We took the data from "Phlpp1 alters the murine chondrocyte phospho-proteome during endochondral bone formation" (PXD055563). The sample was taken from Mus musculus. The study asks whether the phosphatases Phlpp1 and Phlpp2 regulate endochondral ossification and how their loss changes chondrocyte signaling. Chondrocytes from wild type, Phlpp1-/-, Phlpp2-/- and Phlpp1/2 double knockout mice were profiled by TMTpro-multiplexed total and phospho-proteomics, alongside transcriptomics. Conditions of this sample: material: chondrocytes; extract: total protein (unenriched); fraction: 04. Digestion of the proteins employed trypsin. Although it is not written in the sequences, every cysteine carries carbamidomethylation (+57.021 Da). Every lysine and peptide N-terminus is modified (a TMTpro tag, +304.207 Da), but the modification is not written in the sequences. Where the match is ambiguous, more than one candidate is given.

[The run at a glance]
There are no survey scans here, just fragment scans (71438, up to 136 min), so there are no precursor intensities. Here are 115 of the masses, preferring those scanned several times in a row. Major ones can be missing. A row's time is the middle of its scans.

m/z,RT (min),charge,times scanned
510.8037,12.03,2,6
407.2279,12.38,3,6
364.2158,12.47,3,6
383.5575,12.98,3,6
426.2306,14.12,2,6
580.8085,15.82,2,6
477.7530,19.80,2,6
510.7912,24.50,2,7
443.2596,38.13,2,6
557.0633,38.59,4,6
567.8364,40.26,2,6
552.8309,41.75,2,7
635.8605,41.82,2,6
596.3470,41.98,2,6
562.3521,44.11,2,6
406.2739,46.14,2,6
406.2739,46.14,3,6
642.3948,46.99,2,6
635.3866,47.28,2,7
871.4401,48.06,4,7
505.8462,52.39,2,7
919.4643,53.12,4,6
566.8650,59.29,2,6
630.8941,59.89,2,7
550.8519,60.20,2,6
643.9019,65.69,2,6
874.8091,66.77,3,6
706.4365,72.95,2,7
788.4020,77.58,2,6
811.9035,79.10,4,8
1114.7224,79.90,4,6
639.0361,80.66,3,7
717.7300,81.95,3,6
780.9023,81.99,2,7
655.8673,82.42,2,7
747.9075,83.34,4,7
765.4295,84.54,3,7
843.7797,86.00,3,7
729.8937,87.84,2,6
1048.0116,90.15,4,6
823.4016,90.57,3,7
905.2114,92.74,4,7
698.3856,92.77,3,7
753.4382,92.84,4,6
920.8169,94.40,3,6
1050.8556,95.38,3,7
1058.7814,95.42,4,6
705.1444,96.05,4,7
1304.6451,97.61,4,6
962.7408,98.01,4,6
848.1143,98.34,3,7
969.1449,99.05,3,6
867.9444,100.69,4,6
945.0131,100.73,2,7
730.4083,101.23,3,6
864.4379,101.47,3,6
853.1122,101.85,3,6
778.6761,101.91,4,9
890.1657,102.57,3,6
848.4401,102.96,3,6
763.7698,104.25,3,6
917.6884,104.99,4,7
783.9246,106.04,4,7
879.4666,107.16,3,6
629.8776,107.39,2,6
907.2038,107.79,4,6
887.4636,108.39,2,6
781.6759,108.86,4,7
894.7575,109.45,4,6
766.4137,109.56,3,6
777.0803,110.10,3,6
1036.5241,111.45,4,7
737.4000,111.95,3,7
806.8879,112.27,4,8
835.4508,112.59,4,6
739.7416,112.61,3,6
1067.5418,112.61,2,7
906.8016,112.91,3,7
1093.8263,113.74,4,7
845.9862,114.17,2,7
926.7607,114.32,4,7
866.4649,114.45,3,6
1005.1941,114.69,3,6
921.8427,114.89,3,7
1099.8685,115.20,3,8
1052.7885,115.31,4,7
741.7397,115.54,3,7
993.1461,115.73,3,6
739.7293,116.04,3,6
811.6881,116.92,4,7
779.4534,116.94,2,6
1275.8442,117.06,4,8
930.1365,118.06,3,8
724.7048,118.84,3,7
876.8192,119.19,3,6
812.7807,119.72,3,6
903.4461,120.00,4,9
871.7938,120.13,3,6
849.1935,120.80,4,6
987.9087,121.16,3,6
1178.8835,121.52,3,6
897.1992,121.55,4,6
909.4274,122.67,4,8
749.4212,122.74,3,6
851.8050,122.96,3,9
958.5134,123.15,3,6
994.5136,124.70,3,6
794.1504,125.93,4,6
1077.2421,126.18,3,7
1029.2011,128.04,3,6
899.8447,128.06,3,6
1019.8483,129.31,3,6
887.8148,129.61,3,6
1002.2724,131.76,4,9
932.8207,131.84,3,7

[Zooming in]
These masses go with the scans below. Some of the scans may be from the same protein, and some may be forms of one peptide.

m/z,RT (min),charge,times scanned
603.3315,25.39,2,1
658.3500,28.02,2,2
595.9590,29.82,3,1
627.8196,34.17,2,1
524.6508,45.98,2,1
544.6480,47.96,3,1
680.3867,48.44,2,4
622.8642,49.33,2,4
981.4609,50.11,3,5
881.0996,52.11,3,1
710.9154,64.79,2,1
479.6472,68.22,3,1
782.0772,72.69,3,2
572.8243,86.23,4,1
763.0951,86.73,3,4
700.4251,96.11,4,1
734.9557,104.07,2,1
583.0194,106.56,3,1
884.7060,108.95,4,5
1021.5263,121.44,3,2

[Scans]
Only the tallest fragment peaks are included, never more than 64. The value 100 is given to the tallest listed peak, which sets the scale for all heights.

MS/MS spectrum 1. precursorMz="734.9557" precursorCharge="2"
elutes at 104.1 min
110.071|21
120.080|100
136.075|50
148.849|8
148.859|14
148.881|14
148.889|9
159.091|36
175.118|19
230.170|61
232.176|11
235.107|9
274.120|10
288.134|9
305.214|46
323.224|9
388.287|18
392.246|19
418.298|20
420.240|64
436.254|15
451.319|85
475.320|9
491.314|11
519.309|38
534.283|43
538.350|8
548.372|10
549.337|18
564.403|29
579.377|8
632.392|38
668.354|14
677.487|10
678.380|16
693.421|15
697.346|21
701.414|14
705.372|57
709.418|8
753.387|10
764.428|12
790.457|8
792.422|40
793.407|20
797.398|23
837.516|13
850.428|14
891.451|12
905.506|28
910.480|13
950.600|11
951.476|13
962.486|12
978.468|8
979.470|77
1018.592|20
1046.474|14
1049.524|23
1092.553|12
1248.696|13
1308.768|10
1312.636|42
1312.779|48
Explained peaks: 451.32 (y1 +K), 564.40 (y2 +I), 677.49 (y3 +L), 837.52 (y4 +C), 950.60 (y5 +L), 420.24 (b1 +D), 519.31 (b2 +V), 632.39 (b3 +L), 792.42 (b4 +C), 905.51 (b5 +L), 1018.59 (b6 +I), 392.25 (a1), 491.31 (a2), 764.43 (a4), 305.21 (intact tag)
Leading candidate: DVLCLIK, probability 0.99
Source protein: Nuclear pore complex protein Nup160 (Nup160, Q9Z0W3)

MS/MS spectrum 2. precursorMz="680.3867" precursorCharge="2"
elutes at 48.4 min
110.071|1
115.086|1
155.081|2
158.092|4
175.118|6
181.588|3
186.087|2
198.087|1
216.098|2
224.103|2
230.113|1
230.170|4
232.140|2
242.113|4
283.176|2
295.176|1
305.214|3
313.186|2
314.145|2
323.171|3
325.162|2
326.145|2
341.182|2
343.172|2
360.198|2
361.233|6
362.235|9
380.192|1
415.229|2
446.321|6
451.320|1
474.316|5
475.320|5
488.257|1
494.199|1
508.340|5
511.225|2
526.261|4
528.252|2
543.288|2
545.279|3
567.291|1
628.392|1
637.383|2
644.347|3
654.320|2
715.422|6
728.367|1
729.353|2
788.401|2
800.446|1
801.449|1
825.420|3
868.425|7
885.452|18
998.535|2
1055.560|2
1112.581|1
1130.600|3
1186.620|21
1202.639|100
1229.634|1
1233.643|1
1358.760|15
Explained peaks: 175.12 (y1 +R), 232.14 (y2 +G), 360.20 (y3 +Q), 488.26 (y4 +Q), 545.28 (y5 +G), 644.35 (y6 +V), 788.40 (y8 +GS), 885.45 (y9 +P), 998.54 (y10 +L), 362.24 (b1 +G), 475.32 (b2 +L), 158.09 (y1-NH3), 343.17 (y3-NH3), 528.25 (y5-NH3), 868.43 (y9-NH3), 224.10 (int(PGS-H2O)), 242.11 (int(PGS)), 314.15 (int(GQQ)), 341.18 (int(PGSV)), 526.26 (int(PGSVGQ)), 305.21 (intact tag)
Leading candidate: GLPGSVGQQGR, probability 0.99
Source protein: Collagen alpha-2(XI) chain (Col11a2, Q64739)

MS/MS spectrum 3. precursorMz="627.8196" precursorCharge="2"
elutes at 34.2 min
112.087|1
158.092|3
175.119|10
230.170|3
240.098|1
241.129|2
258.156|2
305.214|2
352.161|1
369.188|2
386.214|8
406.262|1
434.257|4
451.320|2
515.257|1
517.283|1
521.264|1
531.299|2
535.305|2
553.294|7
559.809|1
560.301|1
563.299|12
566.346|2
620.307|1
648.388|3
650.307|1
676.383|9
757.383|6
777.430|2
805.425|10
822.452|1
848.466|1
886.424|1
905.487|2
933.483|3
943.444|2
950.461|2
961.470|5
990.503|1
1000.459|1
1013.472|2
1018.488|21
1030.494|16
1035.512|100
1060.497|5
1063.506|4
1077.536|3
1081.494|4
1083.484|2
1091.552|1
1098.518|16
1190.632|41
Explained peaks: 175.12 (y1 +R), 434.26 (b1 +E), 563.30 (b2 +E), 676.38 (b3 +I), 805.43 (b4 +E), 933.48 (b5 +Q), 158.09 (y1-NH3), 258.16 (y2-CH4SO), 386.21 (y3-CH4SO), 515.26 (y4-CH4SO), 757.38 (y6-CH4SO), 406.26 (a1), 535.31 (a2), 648.39 (a3), 777.43 (a4), 905.49 (a5), 112.09 (imm R-NH3), 305.21 (intact tag)
Leading candidate: EEIEQM(ox)R, probability 0.95
Source protein: Collagen alpha-2(XI) chain (Col11a2, Q64739) (or a close relative)

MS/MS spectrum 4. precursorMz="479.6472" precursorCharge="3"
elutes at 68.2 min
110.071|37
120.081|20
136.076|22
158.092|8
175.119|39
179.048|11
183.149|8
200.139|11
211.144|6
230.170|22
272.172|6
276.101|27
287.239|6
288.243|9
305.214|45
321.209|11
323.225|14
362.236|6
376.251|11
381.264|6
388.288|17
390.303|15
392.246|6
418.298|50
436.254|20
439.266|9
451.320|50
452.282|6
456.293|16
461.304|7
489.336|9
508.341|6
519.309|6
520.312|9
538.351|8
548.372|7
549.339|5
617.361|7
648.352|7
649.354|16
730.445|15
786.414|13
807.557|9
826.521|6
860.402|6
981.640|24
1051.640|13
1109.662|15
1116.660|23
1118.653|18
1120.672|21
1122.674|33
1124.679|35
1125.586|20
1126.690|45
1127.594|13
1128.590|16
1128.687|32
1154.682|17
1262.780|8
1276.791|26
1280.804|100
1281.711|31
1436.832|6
Explained peaks: 175.12 (y1 +R), 456.29 (y4 +PLA), 436.25 (b1 +M), 549.34 (b2 +L), 981.64 (b3 +K), 158.09 (y1-NH3), 439.27 (y4-NH3), 305.21 (intact tag)
Leading candidate: MLKPLAR, probability 0.90
Source protein: Acetyl-CoA acetyltransferase, cytosolic (Acat2, Q8CAY6)

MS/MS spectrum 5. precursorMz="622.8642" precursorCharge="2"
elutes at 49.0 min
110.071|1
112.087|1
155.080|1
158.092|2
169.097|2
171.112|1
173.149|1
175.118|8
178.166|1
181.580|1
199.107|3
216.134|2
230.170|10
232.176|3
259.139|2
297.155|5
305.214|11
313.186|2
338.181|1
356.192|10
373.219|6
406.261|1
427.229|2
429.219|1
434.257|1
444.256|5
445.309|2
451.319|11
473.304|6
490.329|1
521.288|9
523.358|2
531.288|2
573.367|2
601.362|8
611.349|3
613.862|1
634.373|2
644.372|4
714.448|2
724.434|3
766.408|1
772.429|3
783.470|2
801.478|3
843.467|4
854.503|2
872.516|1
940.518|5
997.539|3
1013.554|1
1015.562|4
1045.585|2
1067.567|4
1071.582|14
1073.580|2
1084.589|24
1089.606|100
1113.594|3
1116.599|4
Explained peaks: 175.12 (y1 +R), 373.22 (y3 +PT), 444.26 (y4 +A), 531.29 (y5 +S), 644.37 (y6 +L), 772.43 (y7 +Q), 843.47 (y8 +A), 473.30 (b2 +PA), 601.36 (b3 +Q), 714.45 (b4 +L), 801.48 (b5 +S), 872.52 (b6 +A), 158.09 (y1-NH3), 259.14 (y2-NH3), 356.19 (y3-NH3), 427.23 (y4-NH3), 783.47 (b5-H2O), 854.50 (b6-H2O), 445.31 (a2), 573.37 (a3), 613.86 (precursor-H2O++), 313.19 (int(AQL)), 112.09 (imm R-NH3), 305.21 (intact tag)
Leading candidate: PAQLSAPTR, probability 0.90
Source protein: Collagen alpha-2(XI) chain (Col11a2, Q64739)

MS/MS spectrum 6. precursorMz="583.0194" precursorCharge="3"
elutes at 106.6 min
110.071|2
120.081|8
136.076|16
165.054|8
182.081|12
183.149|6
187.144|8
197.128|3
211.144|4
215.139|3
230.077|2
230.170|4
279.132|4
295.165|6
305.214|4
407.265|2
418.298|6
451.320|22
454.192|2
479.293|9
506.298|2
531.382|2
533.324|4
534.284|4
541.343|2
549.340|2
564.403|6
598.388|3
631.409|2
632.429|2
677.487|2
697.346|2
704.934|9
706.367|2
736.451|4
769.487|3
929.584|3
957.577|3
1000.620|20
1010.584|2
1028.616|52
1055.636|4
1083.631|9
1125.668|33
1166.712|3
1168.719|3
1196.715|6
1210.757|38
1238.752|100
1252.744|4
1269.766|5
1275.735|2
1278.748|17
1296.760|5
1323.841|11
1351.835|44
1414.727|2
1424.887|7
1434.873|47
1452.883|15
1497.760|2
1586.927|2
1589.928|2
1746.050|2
Explained peaks: 182.08 (y1 +Y), 295.17 (y2 +L), 957.58 (b6), 479.29 (b6++), 1028.62 (b7 +A), 1125.67 (b8 +P), 1238.75 (b9 +L), 1351.84 (b10 +L), 1452.88 (b11 +T), 506.30 (b7-NH3++), 1434.87 (b11-H2O), 929.58 (a6), 1000.62 (a7), 1210.76 (a9), 1323.84 (a10), 1424.89 (a11), 183.15 (int(PL-CO)), 187.14 (int(LT-CO)), 197.13 (int(LT-H2O)), 211.14 (int(PL)), 215.14 (int(LT)), 136.08 (imm Y), 305.21 (intact tag)
Leading candidate: TRPGLQAPLLTLY, probability 0.99
Source protein: Collagen alpha-2(XI) chain (Col11a2, Q64739)

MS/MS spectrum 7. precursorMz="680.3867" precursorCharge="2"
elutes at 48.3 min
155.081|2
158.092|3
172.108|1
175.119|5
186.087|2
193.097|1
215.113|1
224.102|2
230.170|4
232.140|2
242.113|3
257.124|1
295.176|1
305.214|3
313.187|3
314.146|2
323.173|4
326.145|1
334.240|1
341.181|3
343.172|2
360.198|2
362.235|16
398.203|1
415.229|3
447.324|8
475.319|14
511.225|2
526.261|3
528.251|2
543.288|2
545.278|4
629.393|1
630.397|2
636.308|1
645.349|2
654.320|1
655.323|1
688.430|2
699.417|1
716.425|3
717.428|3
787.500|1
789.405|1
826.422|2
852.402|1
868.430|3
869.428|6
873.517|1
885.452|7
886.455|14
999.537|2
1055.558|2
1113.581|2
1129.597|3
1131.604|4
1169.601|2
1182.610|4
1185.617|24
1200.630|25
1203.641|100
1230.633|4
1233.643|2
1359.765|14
Same precursor as scan 2 and at about the same time. Shared peaks include scan 2's b1, b2, y1, y2, y3, y5 and y9.
Explained peaks: 175.12 (y1 +R), 232.14 (y2 +G), 360.20 (y3 +Q), 545.28 (y5 +GQ), 885.45 (y9), 362.24 (b1 +G), 475.32 (b2 +L), 629.39 (b4 +PG), 716.43 (b5 +S), 158.09 (y1-NH3), 215.11 (y2-NH3), 343.17 (y3-NH3), 528.25 (y5-NH3), 868.43 (y9-NH3), 334.24 (a1), 447.32 (a2), 688.43 (a5), 1359.77 (precursor), 224.10 (int(PGS-H2O)), 242.11 (int(PGS)), 314.15 (int(GQQ)), 341.18 (int(PGSV)), 398.20 (int(PGSVG)), 526.26 (int(PGSVGQ)), 305.21 (intact tag)
Leading candidate: GLPGSVGQQGR, probability 0.99
Source protein: Collagen alpha-2(XI) chain (Col11a2, Q64739)

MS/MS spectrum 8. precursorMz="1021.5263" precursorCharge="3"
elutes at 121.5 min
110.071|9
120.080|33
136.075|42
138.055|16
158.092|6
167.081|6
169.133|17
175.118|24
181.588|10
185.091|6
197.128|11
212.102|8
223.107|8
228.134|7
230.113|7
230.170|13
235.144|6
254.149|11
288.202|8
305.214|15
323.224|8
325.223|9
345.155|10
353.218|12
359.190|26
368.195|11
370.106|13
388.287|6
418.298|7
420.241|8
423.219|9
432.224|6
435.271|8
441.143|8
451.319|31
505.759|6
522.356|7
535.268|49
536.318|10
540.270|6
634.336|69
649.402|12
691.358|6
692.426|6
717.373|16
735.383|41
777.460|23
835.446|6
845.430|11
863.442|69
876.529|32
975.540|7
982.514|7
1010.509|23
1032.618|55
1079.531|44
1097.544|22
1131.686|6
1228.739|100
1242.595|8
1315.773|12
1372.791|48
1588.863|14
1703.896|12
Explained peaks: 175.12 (y1 +R), 288.20 (y2 +L), 435.27 (y3 +F), 536.32 (y4 +T), 649.40 (y5 +L), 777.46 (y6 +Q), 876.53 (y7 +V), 1032.62 (y9 +GV), 1131.69 (y10 +V), 1228.74 (y11 +P), 1315.77 (y12 +S), 1372.79 (y13 +G), 1588.86 (y15 +SE), 1703.90 (y16 +D), 420.24 (b1 +D), 535.27 (b2 +D), 634.34 (b3 +V), 735.38 (b4 +T), 863.44 (b5 +Q), 1010.51 (b6 +F), 1097.54 (b7 +S), 158.09 (y1-NH3), 717.37 (b4-H2O), 845.43 (b5-H2O), 1079.53 (b7-H2O), 1242.60 (b8-H2O), 835.45 (a5), 982.51 (a6), 167.08 (int(SP-H2O)), 169.13 (int(PV-CO)), 185.09 (int(SP)), 197.13 (int(PV)), 212.10 (int(TQ-H2O)), 228.13 (int(VQ)), 230.11 (int(TQ)), 254.15 (int(PVG)), 353.22 (int(PVGV)), 120.08 (imm F), 136.08 (imm Y), 305.21 (intact tag)
Leading candidate: DDVTQFSYVDSEGSPVGVVQLTFLR, probability 0.99
Source protein: Collagen alpha-2(XI) chain (Col11a2, Q64739)

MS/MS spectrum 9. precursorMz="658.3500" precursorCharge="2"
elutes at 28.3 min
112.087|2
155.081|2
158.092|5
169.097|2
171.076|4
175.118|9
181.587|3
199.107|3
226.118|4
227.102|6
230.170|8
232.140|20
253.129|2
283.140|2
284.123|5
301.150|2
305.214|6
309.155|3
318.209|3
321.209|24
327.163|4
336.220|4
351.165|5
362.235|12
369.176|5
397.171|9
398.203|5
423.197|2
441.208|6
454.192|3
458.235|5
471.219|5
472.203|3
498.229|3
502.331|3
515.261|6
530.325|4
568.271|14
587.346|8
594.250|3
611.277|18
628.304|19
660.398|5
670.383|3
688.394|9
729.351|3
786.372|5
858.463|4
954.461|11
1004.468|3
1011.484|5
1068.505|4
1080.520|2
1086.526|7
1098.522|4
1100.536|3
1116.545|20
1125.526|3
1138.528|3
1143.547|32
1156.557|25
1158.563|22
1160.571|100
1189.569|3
Explained peaks: 175.12 (y1 +R), 232.14 (y2 +G), 458.24 (y4 +PE), 515.26 (y5 +G), 628.30 (y6 +P(ox)), 729.35 (y7 +T), 786.37 (y8 +G), 954.46 (y10 +PA), 362.24 (b1 +G), 530.33 (b3 +PA), 587.35 (b4 +G), 688.39 (b5 +T), 858.46 (b7 +P(ox)G), 158.09 (y1-NH3), 441.21 (y4-NH3), 498.23 (y5-NH3), 611.28 (y6-NH3), 670.38 (b5-H2O), 502.33 (a3), 660.40 (a5), 226.12 (int(PAG)), 284.12 (int(GPE)), 327.16 (int(PAGT)), 369.18 (int(TP(ox)GP)), 397.17 (int(P(ox)GPE)), 454.19 (int(P(ox)GPEG)), 112.09 (imm R-NH3), 305.21 (intact tag)
Leading candidate: GPAGTP(ox)GPEGR, probability 0.90
Source protein: Collagen alpha-2(XI) chain (Col11a2, Q64739)

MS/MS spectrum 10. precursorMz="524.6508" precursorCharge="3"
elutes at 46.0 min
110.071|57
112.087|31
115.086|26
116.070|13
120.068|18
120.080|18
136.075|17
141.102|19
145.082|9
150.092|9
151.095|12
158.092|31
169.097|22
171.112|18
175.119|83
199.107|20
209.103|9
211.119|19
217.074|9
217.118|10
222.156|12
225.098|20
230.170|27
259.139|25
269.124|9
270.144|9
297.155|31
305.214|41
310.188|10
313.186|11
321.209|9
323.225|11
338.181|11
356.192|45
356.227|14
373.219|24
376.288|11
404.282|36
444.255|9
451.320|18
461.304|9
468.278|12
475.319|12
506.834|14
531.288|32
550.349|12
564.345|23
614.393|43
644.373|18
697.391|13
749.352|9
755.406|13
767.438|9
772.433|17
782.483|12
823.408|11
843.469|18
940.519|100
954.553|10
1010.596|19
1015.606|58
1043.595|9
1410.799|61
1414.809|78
Explained peaks: 175.12 (y1 +R), 373.22 (y3 +PT), 444.26 (y4 +A), 531.29 (y5 +S), 644.37 (y6 +L), 772.43 (y7 +Q), 843.47 (y8 +A), 940.52 (y9 +P), 404.28 (b1 +V), 475.32 (b2 +A), 564.35 (b8++), 158.09 (y1-NH3), 259.14 (y2-NH3), 356.19 (y3-NH3), 755.41 (y7-NH3), 614.39 (b3-NH3), 356.23 (b4-NH3++), 782.48 (b5-NH3), 376.29 (a1), 270.14 (int(APT)), 297.16 (int(PAQ)), 313.19 (int(AQL)), 112.09 (imm R-NH3), 305.21 (intact tag)
Leading candidate: VARPAQLSAPTR isolated at M+1, probability 0.99
Source protein: Collagen alpha-2(XI) chain (Col11a2, Q64739)

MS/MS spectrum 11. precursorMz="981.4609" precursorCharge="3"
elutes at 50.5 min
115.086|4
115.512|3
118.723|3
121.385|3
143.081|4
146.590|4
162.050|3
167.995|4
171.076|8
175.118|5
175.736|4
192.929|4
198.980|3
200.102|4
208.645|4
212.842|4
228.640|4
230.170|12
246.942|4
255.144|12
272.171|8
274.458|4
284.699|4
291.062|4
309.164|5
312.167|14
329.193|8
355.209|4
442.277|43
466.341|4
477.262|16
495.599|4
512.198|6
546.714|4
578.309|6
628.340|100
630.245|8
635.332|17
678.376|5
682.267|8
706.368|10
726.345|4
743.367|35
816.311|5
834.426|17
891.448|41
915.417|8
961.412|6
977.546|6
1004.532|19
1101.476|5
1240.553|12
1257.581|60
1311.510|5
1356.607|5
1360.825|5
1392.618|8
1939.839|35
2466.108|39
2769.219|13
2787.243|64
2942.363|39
Explained peaks: 175.12 (y1 +R), 272.17 (y2 +P), 329.19 (y3 +G), 442.28 (y4 +I), 628.34 (y6 +GE), 743.37 (y7 +D), 915.42 (y9 +GD), 1257.58 (y12 +GER), 2466.11 (y25), 477.26 (b2 +GD), 578.31 (b3 +T), 635.33 (b4 +G), 706.37 (b5 +A), 834.43 (b6 +Q), 891.45 (b7 +G), 1004.53 (b8 +L), 255.14 (y2-NH3), 312.17 (y3-NH3), 726.35 (y7-NH3), 1240.55 (y12-NH3), 961.41 (y19-NH3++), 678.38 (a5), 2942.36 (precursor), 143.08 (int(P(ox)G-CO)), 171.08 (int(P(ox)G)), 200.10 (int(AQ)), 512.20 (int(PP(ox)GED))
Leading candidate: GDTGAQGLP(ox)GPP(ox)GEDGERGDDGEIGPR, probability 0.65
Source protein: Collagen alpha-2(XI) chain (Col11a2, Q64739), if the peptide is right

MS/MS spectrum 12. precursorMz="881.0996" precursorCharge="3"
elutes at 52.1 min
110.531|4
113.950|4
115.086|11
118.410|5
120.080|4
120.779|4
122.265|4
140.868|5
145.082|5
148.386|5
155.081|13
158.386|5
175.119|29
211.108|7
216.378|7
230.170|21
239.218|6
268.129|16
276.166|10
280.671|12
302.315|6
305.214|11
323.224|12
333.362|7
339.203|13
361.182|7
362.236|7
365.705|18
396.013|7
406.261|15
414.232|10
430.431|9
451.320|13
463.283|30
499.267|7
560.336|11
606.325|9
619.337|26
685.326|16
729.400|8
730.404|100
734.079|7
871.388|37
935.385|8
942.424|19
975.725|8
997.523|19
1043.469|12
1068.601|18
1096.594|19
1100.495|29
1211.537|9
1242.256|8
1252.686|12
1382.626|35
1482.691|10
Explained peaks: 175.12 (y1 +R), 361.18 (y3 +GE), 935.39 (y9), 406.26 (b1 +T), 463.28 (b2 +G), 560.34 (b3 +P), 730.40 (b5 +P(ox)G), 997.52 (b8 +PP(ox)G), 1096.59 (b9 +V), 1252.69 (b11 +VG), 685.33 (y7-CH4SO), 871.39 (y9-CH4SO), 942.42 (y10-CH4SO), 1043.47 (y11-CH4SO), 1100.50 (y12-CH4SO), 1382.63 (y15-CH4SO), 1068.60 (a9), 268.13 (int(GPP(ox))), 305.21 (intact tag)
Leading candidate: TGPP(ox)GPP(ox)GVVGPQGTAGESGPM(ox)GER, probability 0.30; else TGPP(ox)GPP(ox)GVVGPQGTAGESGP(ox)MGER, probability 0.05
The peaks do not settle the modification site.
Source protein: Collagen alpha-2(XI) chain (Col11a2, Q64739), if the peptide is right

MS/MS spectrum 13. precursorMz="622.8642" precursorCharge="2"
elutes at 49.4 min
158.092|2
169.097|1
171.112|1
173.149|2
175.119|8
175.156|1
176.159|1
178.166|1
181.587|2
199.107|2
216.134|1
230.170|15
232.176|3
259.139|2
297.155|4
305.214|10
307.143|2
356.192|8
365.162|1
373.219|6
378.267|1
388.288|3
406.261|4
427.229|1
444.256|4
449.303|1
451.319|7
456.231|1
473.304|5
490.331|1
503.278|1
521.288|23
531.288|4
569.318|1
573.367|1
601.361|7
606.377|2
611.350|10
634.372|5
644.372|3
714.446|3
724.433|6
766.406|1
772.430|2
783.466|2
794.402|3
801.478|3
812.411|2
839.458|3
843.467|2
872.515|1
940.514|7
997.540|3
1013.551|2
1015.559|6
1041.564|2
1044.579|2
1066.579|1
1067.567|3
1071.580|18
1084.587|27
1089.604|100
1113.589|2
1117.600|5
The same precursor as scan 5 and at about the same time. The peaks in common include that scan's b6, y1, y3, y4, y5, y6, y7 and y8.
Explained peaks: 175.12 (y1 +R), 373.22 (y3 +PT), 444.26 (y4 +A), 531.29 (y5 +S), 644.37 (y6 +L), 772.43 (y7 +Q), 843.47 (y8 +A), 473.30 (b2 +PA), 601.36 (b3 +Q), 714.45 (b4 +L), 801.48 (b5 +S), 872.52 (b6 +A), 158.09 (y1-NH3), 259.14 (y2-NH3), 356.19 (y3-NH3), 427.23 (y4-NH3), 783.47 (b5-H2O), 573.37 (a3), 305.21 (intact tag)
Leading candidate: PAQLSAPTR, probability 0.90
Source protein: Collagen alpha-2(XI) chain (Col11a2, Q64739)

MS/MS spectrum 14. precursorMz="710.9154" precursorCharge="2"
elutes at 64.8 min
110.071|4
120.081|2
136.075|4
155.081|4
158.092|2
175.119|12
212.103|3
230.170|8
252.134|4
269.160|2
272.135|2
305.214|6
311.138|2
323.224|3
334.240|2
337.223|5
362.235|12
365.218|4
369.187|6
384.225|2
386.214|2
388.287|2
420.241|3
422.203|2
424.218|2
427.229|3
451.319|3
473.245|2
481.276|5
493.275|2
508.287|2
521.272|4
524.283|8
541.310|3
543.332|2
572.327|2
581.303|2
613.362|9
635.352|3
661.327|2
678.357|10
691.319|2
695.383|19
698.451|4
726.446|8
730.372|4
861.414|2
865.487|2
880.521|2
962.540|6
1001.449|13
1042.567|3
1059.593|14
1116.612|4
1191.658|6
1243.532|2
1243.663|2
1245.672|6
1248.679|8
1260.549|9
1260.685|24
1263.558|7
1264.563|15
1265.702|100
Explained peaks: 175.12 (y1 +R), 541.31 (y5), 695.38 (y7 +PG), 865.49 (y9 +GI), 962.54 (y10 +P), 1059.59 (y11 +P), 362.24 (b1 +G), 613.36 (b4 +PPG), 726.45 (b5 +I), 880.52 (b7 +PG), 158.09 (y1-NH3), 427.23 (y4-NH3), 524.28 (y5-NH3), 581.30 (y6-NH3), 678.36 (y7-NH3), 1042.57 (y11-NH3), 334.24 (a1), 698.45 (a5), 252.13 (int(PPG)), 365.22 (int(PPGI)), 422.20 (int(PGPP(ox)G)), 521.27 (int(PGPP(ox)GV)), 305.21 (intact tag)
Leading candidate: GPPGIPGPP(ox)GVR, probability 0.70
Source protein: Collagen alpha-2(XI) chain (Col11a2, Q64739), if the peptide is right

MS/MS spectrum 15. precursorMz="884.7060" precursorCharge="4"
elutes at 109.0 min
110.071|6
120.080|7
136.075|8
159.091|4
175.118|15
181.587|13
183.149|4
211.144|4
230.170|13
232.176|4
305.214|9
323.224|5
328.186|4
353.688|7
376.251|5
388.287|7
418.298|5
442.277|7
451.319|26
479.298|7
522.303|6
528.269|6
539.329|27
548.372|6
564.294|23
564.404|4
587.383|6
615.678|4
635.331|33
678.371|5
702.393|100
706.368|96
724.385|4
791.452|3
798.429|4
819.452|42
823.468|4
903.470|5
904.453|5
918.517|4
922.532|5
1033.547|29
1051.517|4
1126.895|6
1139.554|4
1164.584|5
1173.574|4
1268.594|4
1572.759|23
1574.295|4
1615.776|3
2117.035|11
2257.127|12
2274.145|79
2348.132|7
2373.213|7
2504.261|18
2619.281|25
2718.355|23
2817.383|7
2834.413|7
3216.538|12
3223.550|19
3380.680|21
Explained peaks: no ion series assigned
Leading candidate: unidentified

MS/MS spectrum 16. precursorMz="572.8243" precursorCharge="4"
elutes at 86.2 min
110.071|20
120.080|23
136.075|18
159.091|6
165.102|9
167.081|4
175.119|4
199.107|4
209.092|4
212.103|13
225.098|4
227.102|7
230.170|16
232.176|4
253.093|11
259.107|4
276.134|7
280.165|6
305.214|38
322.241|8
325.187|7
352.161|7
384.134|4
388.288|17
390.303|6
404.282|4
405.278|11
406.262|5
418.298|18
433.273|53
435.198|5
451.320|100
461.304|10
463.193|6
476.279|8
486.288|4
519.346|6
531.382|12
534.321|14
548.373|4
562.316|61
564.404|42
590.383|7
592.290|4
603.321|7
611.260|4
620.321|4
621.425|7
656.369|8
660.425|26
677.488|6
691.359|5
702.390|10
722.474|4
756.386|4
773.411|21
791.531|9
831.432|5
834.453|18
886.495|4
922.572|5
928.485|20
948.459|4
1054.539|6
Explained peaks: 451.32 (y1 +K), 564.40 (y2 +L), 677.49 (y3 +L), 791.53 (y4 +N), 922.57 (y5 +M), 433.27 (b1 +Q), 562.32 (b2 +E), 773.41 (b4 +PN), 886.50 (b5 +L), 756.39 (b4-NH3), 405.28 (a1), 534.32 (a2), 199.11 (int(EP-CO)), 209.09 (int(EP-H2O)), 212.10 (int(PN)), 225.10 (int(DH-CO)), 227.10 (int(EP)), 253.09 (int(DH)), 325.19 (int(PNL)), 352.16 (int(VDH)), 384.13 (int(DHM)), 110.07 (imm H), 305.21 (intact tag)
Leading candidate: QEPNLQVDHMNLLK isolated at M+1, probability 0.99
Source protein: Nucleobindin-1 (Nucb1, Q02819)

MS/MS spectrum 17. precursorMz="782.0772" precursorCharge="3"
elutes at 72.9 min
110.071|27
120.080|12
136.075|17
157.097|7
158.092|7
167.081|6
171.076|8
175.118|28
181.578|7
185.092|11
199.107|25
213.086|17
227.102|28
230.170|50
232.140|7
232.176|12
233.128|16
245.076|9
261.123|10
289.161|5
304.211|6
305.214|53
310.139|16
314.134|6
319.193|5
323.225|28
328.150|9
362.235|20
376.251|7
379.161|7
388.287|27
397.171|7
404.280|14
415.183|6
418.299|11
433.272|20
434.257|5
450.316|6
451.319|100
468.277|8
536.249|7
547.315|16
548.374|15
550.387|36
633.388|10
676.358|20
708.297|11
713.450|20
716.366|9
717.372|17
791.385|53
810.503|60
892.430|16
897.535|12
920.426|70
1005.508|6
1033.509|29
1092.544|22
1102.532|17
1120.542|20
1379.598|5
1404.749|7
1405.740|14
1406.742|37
Explained peaks: 451.32 (y1 +K), 550.39 (y2 +V), 713.45 (y3 +Y), 810.50 (y4 +P), 897.54 (y5 +S), 362.24 (b1 +G), 433.27 (b2 +A), 547.32 (b3 +N), 676.36 (b4 +E), 791.39 (b5 +D), 920.43 (b6 +E), 1033.51 (b7 +L), 1120.54 (b8 +S), 1102.53 (b8-H2O), 892.43 (a6), 1092.54 (a8), 157.10 (int(SP-CO)), 167.08 (int(SP-H2O)), 185.09 (int(SP)), 199.11 (int(PE-CO)), 227.10 (int(PE)), 233.13 (int(PY-CO)), 245.08 (int(ED)), 261.12 (int(PY)), 310.14 (int(PET-H2O)), 314.13 (int(SPE)), 328.15 (int(PET)), 415.18 (int(SPET)), 136.08 (imm Y), 305.21 (intact tag)
Leading candidate: GANEDELSPETSPYVK, probability 0.99
Source protein: Collagen alpha-2(XI) chain (Col11a2, Q64739)

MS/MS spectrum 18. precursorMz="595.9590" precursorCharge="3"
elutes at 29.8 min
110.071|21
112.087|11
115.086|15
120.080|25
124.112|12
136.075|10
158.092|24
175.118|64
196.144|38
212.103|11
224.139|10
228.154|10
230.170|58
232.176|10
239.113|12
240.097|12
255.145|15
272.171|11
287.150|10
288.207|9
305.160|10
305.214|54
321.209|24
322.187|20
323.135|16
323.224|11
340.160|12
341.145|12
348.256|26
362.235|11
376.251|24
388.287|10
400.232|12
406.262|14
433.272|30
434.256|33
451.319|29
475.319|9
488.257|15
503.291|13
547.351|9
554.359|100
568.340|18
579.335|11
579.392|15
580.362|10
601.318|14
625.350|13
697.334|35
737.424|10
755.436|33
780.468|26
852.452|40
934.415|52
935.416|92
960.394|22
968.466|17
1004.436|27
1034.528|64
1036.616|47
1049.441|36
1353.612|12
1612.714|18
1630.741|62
Explained peaks: 175.12 (y1 +R), 488.26 (y4 +QQG), 934.42 (y8), 1049.44 (y9 +D), 434.26 (b1 +E), 737.42 (b3 +FR), 852.45 (b4 +D), 158.09 (y1-NH3), 406.26 (a1), 112.09 (imm R-NH3), 120.08 (imm F), 305.21 (intact tag)
Leading candidate: EFRDGCQTQQGR, probability 0.90
Source protein: Collagen alpha-2(XI) chain (Col11a2, Q64739)

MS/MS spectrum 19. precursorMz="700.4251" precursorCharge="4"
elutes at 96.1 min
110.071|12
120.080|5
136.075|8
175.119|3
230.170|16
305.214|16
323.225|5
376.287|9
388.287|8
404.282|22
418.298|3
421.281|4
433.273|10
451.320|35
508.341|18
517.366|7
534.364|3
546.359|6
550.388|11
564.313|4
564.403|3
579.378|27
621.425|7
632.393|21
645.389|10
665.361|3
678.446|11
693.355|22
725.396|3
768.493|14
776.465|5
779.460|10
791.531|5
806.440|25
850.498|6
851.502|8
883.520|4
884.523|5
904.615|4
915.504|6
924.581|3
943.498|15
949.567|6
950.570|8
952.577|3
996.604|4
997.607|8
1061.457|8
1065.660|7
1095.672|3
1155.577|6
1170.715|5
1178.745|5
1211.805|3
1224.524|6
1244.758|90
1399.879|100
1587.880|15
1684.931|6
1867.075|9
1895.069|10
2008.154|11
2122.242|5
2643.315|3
Explained peaks: 451.32 (y1 +K), 508.34 (y2 +G), 579.38 (y3 +A), 678.45 (y4 +V), 791.53 (y5 +L), 904.62 (y6 +L), 1211.81 (y9 +PPI), 433.27 (b1 +Q), 564.31 (b2 +M), 693.36 (b3 +E), 806.44 (b4 +L), 943.50 (b5 +H), 1155.58 (b7 +PD), 1587.88 (b8 +K), 1684.93 (b9 +P), 1895.07 (b11 +PI), 2008.15 (b12 +L), 665.36 (a3), 915.50 (a5), 1867.08 (a11), 421.28 (int(PPIL)), 534.36 (int(PPILL)), 645.39 (int(PDK)), 952.58 (int(PDKPPI)), 110.07 (imm H), 305.21 (intact tag)
Leading candidate: QMELHPDKPPILLVAGK, probability 0.99
Source protein: Unconventional myosin-VI (Myo6, Q64331)
Looks chimeric with: VIDFAVK (2+), giving 517.37 (b2), 550.39 (y2), 621.43 (y3), 632.39 (b3), 768.49 (y4), 779.46 (b4), 850.50 (b5), 883.52 (y5), 949.57 (b6), 996.60 (y6)

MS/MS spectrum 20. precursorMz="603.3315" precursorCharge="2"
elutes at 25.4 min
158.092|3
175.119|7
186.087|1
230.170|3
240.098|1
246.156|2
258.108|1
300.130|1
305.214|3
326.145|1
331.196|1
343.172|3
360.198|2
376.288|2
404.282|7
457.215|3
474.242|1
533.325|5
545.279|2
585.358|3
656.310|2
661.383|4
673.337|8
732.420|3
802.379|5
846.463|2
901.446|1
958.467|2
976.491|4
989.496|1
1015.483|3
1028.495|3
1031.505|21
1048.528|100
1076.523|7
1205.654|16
Explained peaks: 175.12 (y1 +R), 246.16 (y2 +A), 360.20 (y3 +N), 474.24 (y4 +N), 545.28 (y5 +A), 673.34 (y6 +Q), 802.38 (y7 +E), 404.28 (b1 +V), 533.33 (b2 +E), 661.38 (b3 +Q), 732.42 (b4 +A), 846.46 (b5 +N), 158.09 (y1-NH3), 343.17 (y3-NH3), 457.22 (y4-NH3), 656.31 (y6-NH3), 376.29 (a1), 1205.65 (precursor), 300.13 (int(ANN)), 305.21 (intact tag)
Leading candidate: VEQANNAR, probability 0.99
Source protein: Unconventional myosin-VI (Myo6, Q64331)

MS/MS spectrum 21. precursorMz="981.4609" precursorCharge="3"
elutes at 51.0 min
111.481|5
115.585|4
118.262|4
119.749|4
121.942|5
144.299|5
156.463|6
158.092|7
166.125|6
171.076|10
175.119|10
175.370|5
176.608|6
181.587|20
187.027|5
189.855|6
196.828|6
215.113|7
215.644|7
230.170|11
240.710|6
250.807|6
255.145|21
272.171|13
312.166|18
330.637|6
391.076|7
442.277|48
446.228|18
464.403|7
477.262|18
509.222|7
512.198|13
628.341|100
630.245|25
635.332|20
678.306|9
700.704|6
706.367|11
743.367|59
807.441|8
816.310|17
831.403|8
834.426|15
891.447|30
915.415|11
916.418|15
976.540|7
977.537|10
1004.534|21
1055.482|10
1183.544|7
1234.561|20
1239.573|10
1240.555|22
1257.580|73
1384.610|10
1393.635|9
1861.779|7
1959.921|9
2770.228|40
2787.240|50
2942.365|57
Explained peaks: 175.12 (y1 +R), 272.17 (y2 +P), 442.28 (y4 +IG), 628.34 (y6 +GE), 743.37 (y7 +D), 915.42 (y9 +GD), 1257.58 (y12 +GER), 477.26 (b2 +GD), 635.33 (b4 +TG), 706.37 (b5 +A), 834.43 (b6 +Q), 891.45 (b7 +G), 1004.53 (b8 +L), 158.09 (y1-NH3), 255.15 (y2-NH3), 312.17 (y3-NH3), 1239.57 (y12-H2O), 1240.56 (y12-NH3), 976.54 (a8), 2942.37 (precursor), 171.08 (int(P(ox)G)), 512.20 (int(PP(ox)GED))
Leading candidate: GDTGAQGLP(ox)GPP(ox)GEDGERGDDGEIGPR, probability 0.65
Source protein: Collagen alpha-2(XI) chain (Col11a2, Q64739), if the peptide is right

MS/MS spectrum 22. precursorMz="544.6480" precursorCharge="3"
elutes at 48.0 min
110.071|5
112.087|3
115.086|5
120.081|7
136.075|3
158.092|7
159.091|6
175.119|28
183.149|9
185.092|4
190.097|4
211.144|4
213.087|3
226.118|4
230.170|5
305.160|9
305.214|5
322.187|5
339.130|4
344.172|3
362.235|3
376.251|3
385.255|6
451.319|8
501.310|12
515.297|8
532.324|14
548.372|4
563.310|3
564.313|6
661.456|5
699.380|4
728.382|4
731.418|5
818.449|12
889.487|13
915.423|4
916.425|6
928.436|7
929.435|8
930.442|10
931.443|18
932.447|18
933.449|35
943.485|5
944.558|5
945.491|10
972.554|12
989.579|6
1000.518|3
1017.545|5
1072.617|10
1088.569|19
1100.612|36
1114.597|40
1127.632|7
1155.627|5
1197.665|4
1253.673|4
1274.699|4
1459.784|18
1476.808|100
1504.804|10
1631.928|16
Explained peaks: 175.12 (y1 +R), 322.19 (y2 +F), 532.32 (y4 +PI), 731.42 (y6 +AQ), 818.45 (y7 +S), 889.49 (y8 +A), 1017.55 (y9 +Q), 1114.60 (y10 +P), 362.24 (b1 +G), 972.55 (b7), 1100.61 (b8 +Q), 1197.67 (b9 +P), 158.09 (y1-NH3), 305.16 (y2-NH3), 515.30 (y4-NH3), 1000.52 (y9-NH3), 1253.67 (y11-NH3), 501.31 (b2-NH3), 944.56 (a7), 1072.62 (a8), 1631.93 (precursor), 112.09 (imm R-NH3), 120.08 (imm F), 305.21 (intact tag)
Leading candidate: GRPQASAQPIFR, probability 0.99
Source protein: Collagen alpha-2(XI) chain (Col11a2, Q64739)

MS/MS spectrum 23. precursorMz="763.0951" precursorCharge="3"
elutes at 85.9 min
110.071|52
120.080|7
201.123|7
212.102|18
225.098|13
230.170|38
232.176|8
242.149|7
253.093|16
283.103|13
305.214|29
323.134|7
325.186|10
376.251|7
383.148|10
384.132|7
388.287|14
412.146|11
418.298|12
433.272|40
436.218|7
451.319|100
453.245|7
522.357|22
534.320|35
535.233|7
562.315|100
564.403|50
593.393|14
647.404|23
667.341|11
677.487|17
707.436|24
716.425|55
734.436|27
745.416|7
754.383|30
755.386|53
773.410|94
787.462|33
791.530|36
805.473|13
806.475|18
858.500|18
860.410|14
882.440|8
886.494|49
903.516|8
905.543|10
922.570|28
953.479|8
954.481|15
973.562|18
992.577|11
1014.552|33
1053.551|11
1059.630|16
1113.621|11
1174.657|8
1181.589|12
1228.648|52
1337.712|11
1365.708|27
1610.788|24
Explained peaks: 451.32 (y1 +K), 564.40 (y2 +L), 677.49 (y3 +L), 791.53 (y4 +N), 922.57 (y5 +M), 1059.63 (y6 +H), 1174.66 (y7 +D), 433.27 (b1 +Q), 562.32 (b2 +E), 773.41 (b4 +PN), 886.49 (b5 +L), 1014.55 (b6 +Q), 1113.62 (b7 +V), 1228.65 (b8 +D), 1365.71 (b9 +H), 1610.79 (b11 +MN), 905.54 (y5-NH3), 534.32 (a2), 745.42 (a4), 858.50 (a5), 1337.71 (a9), 212.10 (int(PN)), 225.10 (int(DH-CO)), 242.15 (int(LQ)), 253.09 (int(DH)), 325.19 (int(PNL)), 383.15 (int(HMN)), 384.13 (int(DHM)), 453.25 (int(PNLQ)), 667.34 (int(PNLQVD)), 110.07 (imm H), 305.21 (intact tag)
Leading candidate: QEPNLQVDHMNLLK, probability 0.99
Source protein: Nucleobindin-1 (Nucb1, Q02819)
Looks chimeric with: AASISAVSLEVAQPGPSSGPR (3+), giving 647.40 (b4), 734.44 (b5), 754.38 (y8), 805.47 (b6), 882.44 (y9), 953.48 (y10), 1181.59 (y12)

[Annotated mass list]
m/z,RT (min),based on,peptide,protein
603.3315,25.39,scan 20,VEQANNAR,Myo6
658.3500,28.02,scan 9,GPAGTP(ox)GPEGR,Col11a2
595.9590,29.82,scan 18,EFRDGCQTQQGR,Col11a2
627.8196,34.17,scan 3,EEIEQM(ox)R,Col11a2 (or a close relative)
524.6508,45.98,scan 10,VARPAQLSAPTR isolated at M+1,Col11a2
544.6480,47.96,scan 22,GRPQASAQPIFR,Col11a2
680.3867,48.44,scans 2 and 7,GLPGSVGQQGR,Col11a2
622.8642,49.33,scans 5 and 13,PAQLSAPTR,Col11a2
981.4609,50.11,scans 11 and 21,GDTGAQGLP(ox)GPP(ox)GEDGERGDDGEIGPR (uncertain),"Col11a2, if the peptide is right"
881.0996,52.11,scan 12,TGPP(ox)GPP(ox)GVVGPQGTAGESGPM(ox)GER (only a guess),"Col11a2, if the peptide is right"
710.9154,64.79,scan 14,GPPGIPGPP(ox)GVR (uncertain),"Col11a2, if the peptide is right"
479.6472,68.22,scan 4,MLKPLAR,Acat2
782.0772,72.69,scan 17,GANEDELSPETSPYVK,Col11a2
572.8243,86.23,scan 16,QEPNLQVDHMNLLK isolated at M+1,Nucb1
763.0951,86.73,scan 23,QEPNLQVDHMNLLK,Nucb1
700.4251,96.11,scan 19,QMELHPDKPPILLVAGK,Myo6
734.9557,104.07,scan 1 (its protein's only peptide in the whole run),DVLCLIK,Nup160 (rests on one peptide)
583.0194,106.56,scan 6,TRPGLQAPLLTLY,Col11a2
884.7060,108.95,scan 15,unlabelled,-
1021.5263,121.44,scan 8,DDVTQFSYVDSEGSPVGVVQLTFLR,Col11a2

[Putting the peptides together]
- Scans 2, 3, 5, 6, 7, 8, 9, 10, 13, 17, 18 and 22: 10 peptides of Collagen alpha-2(XI) chain (Col11a2, Q64739). These scans cover residues 62-73, 92-104, 129-140, 1321-1331, 1369-1379, 1552-1558, 1617-1641 and 1668-1695 of its 1736 residues. 1 of the peptides could also come from a close relative. Scans 11, 12, 14 and 21 may belong here too.
- Scans 19 and 20: 2 peptides of Unconventional myosin-VI (Myo6, Q64331). These scans cover residues 413-420 and 1182-1198 of its 1262 residues.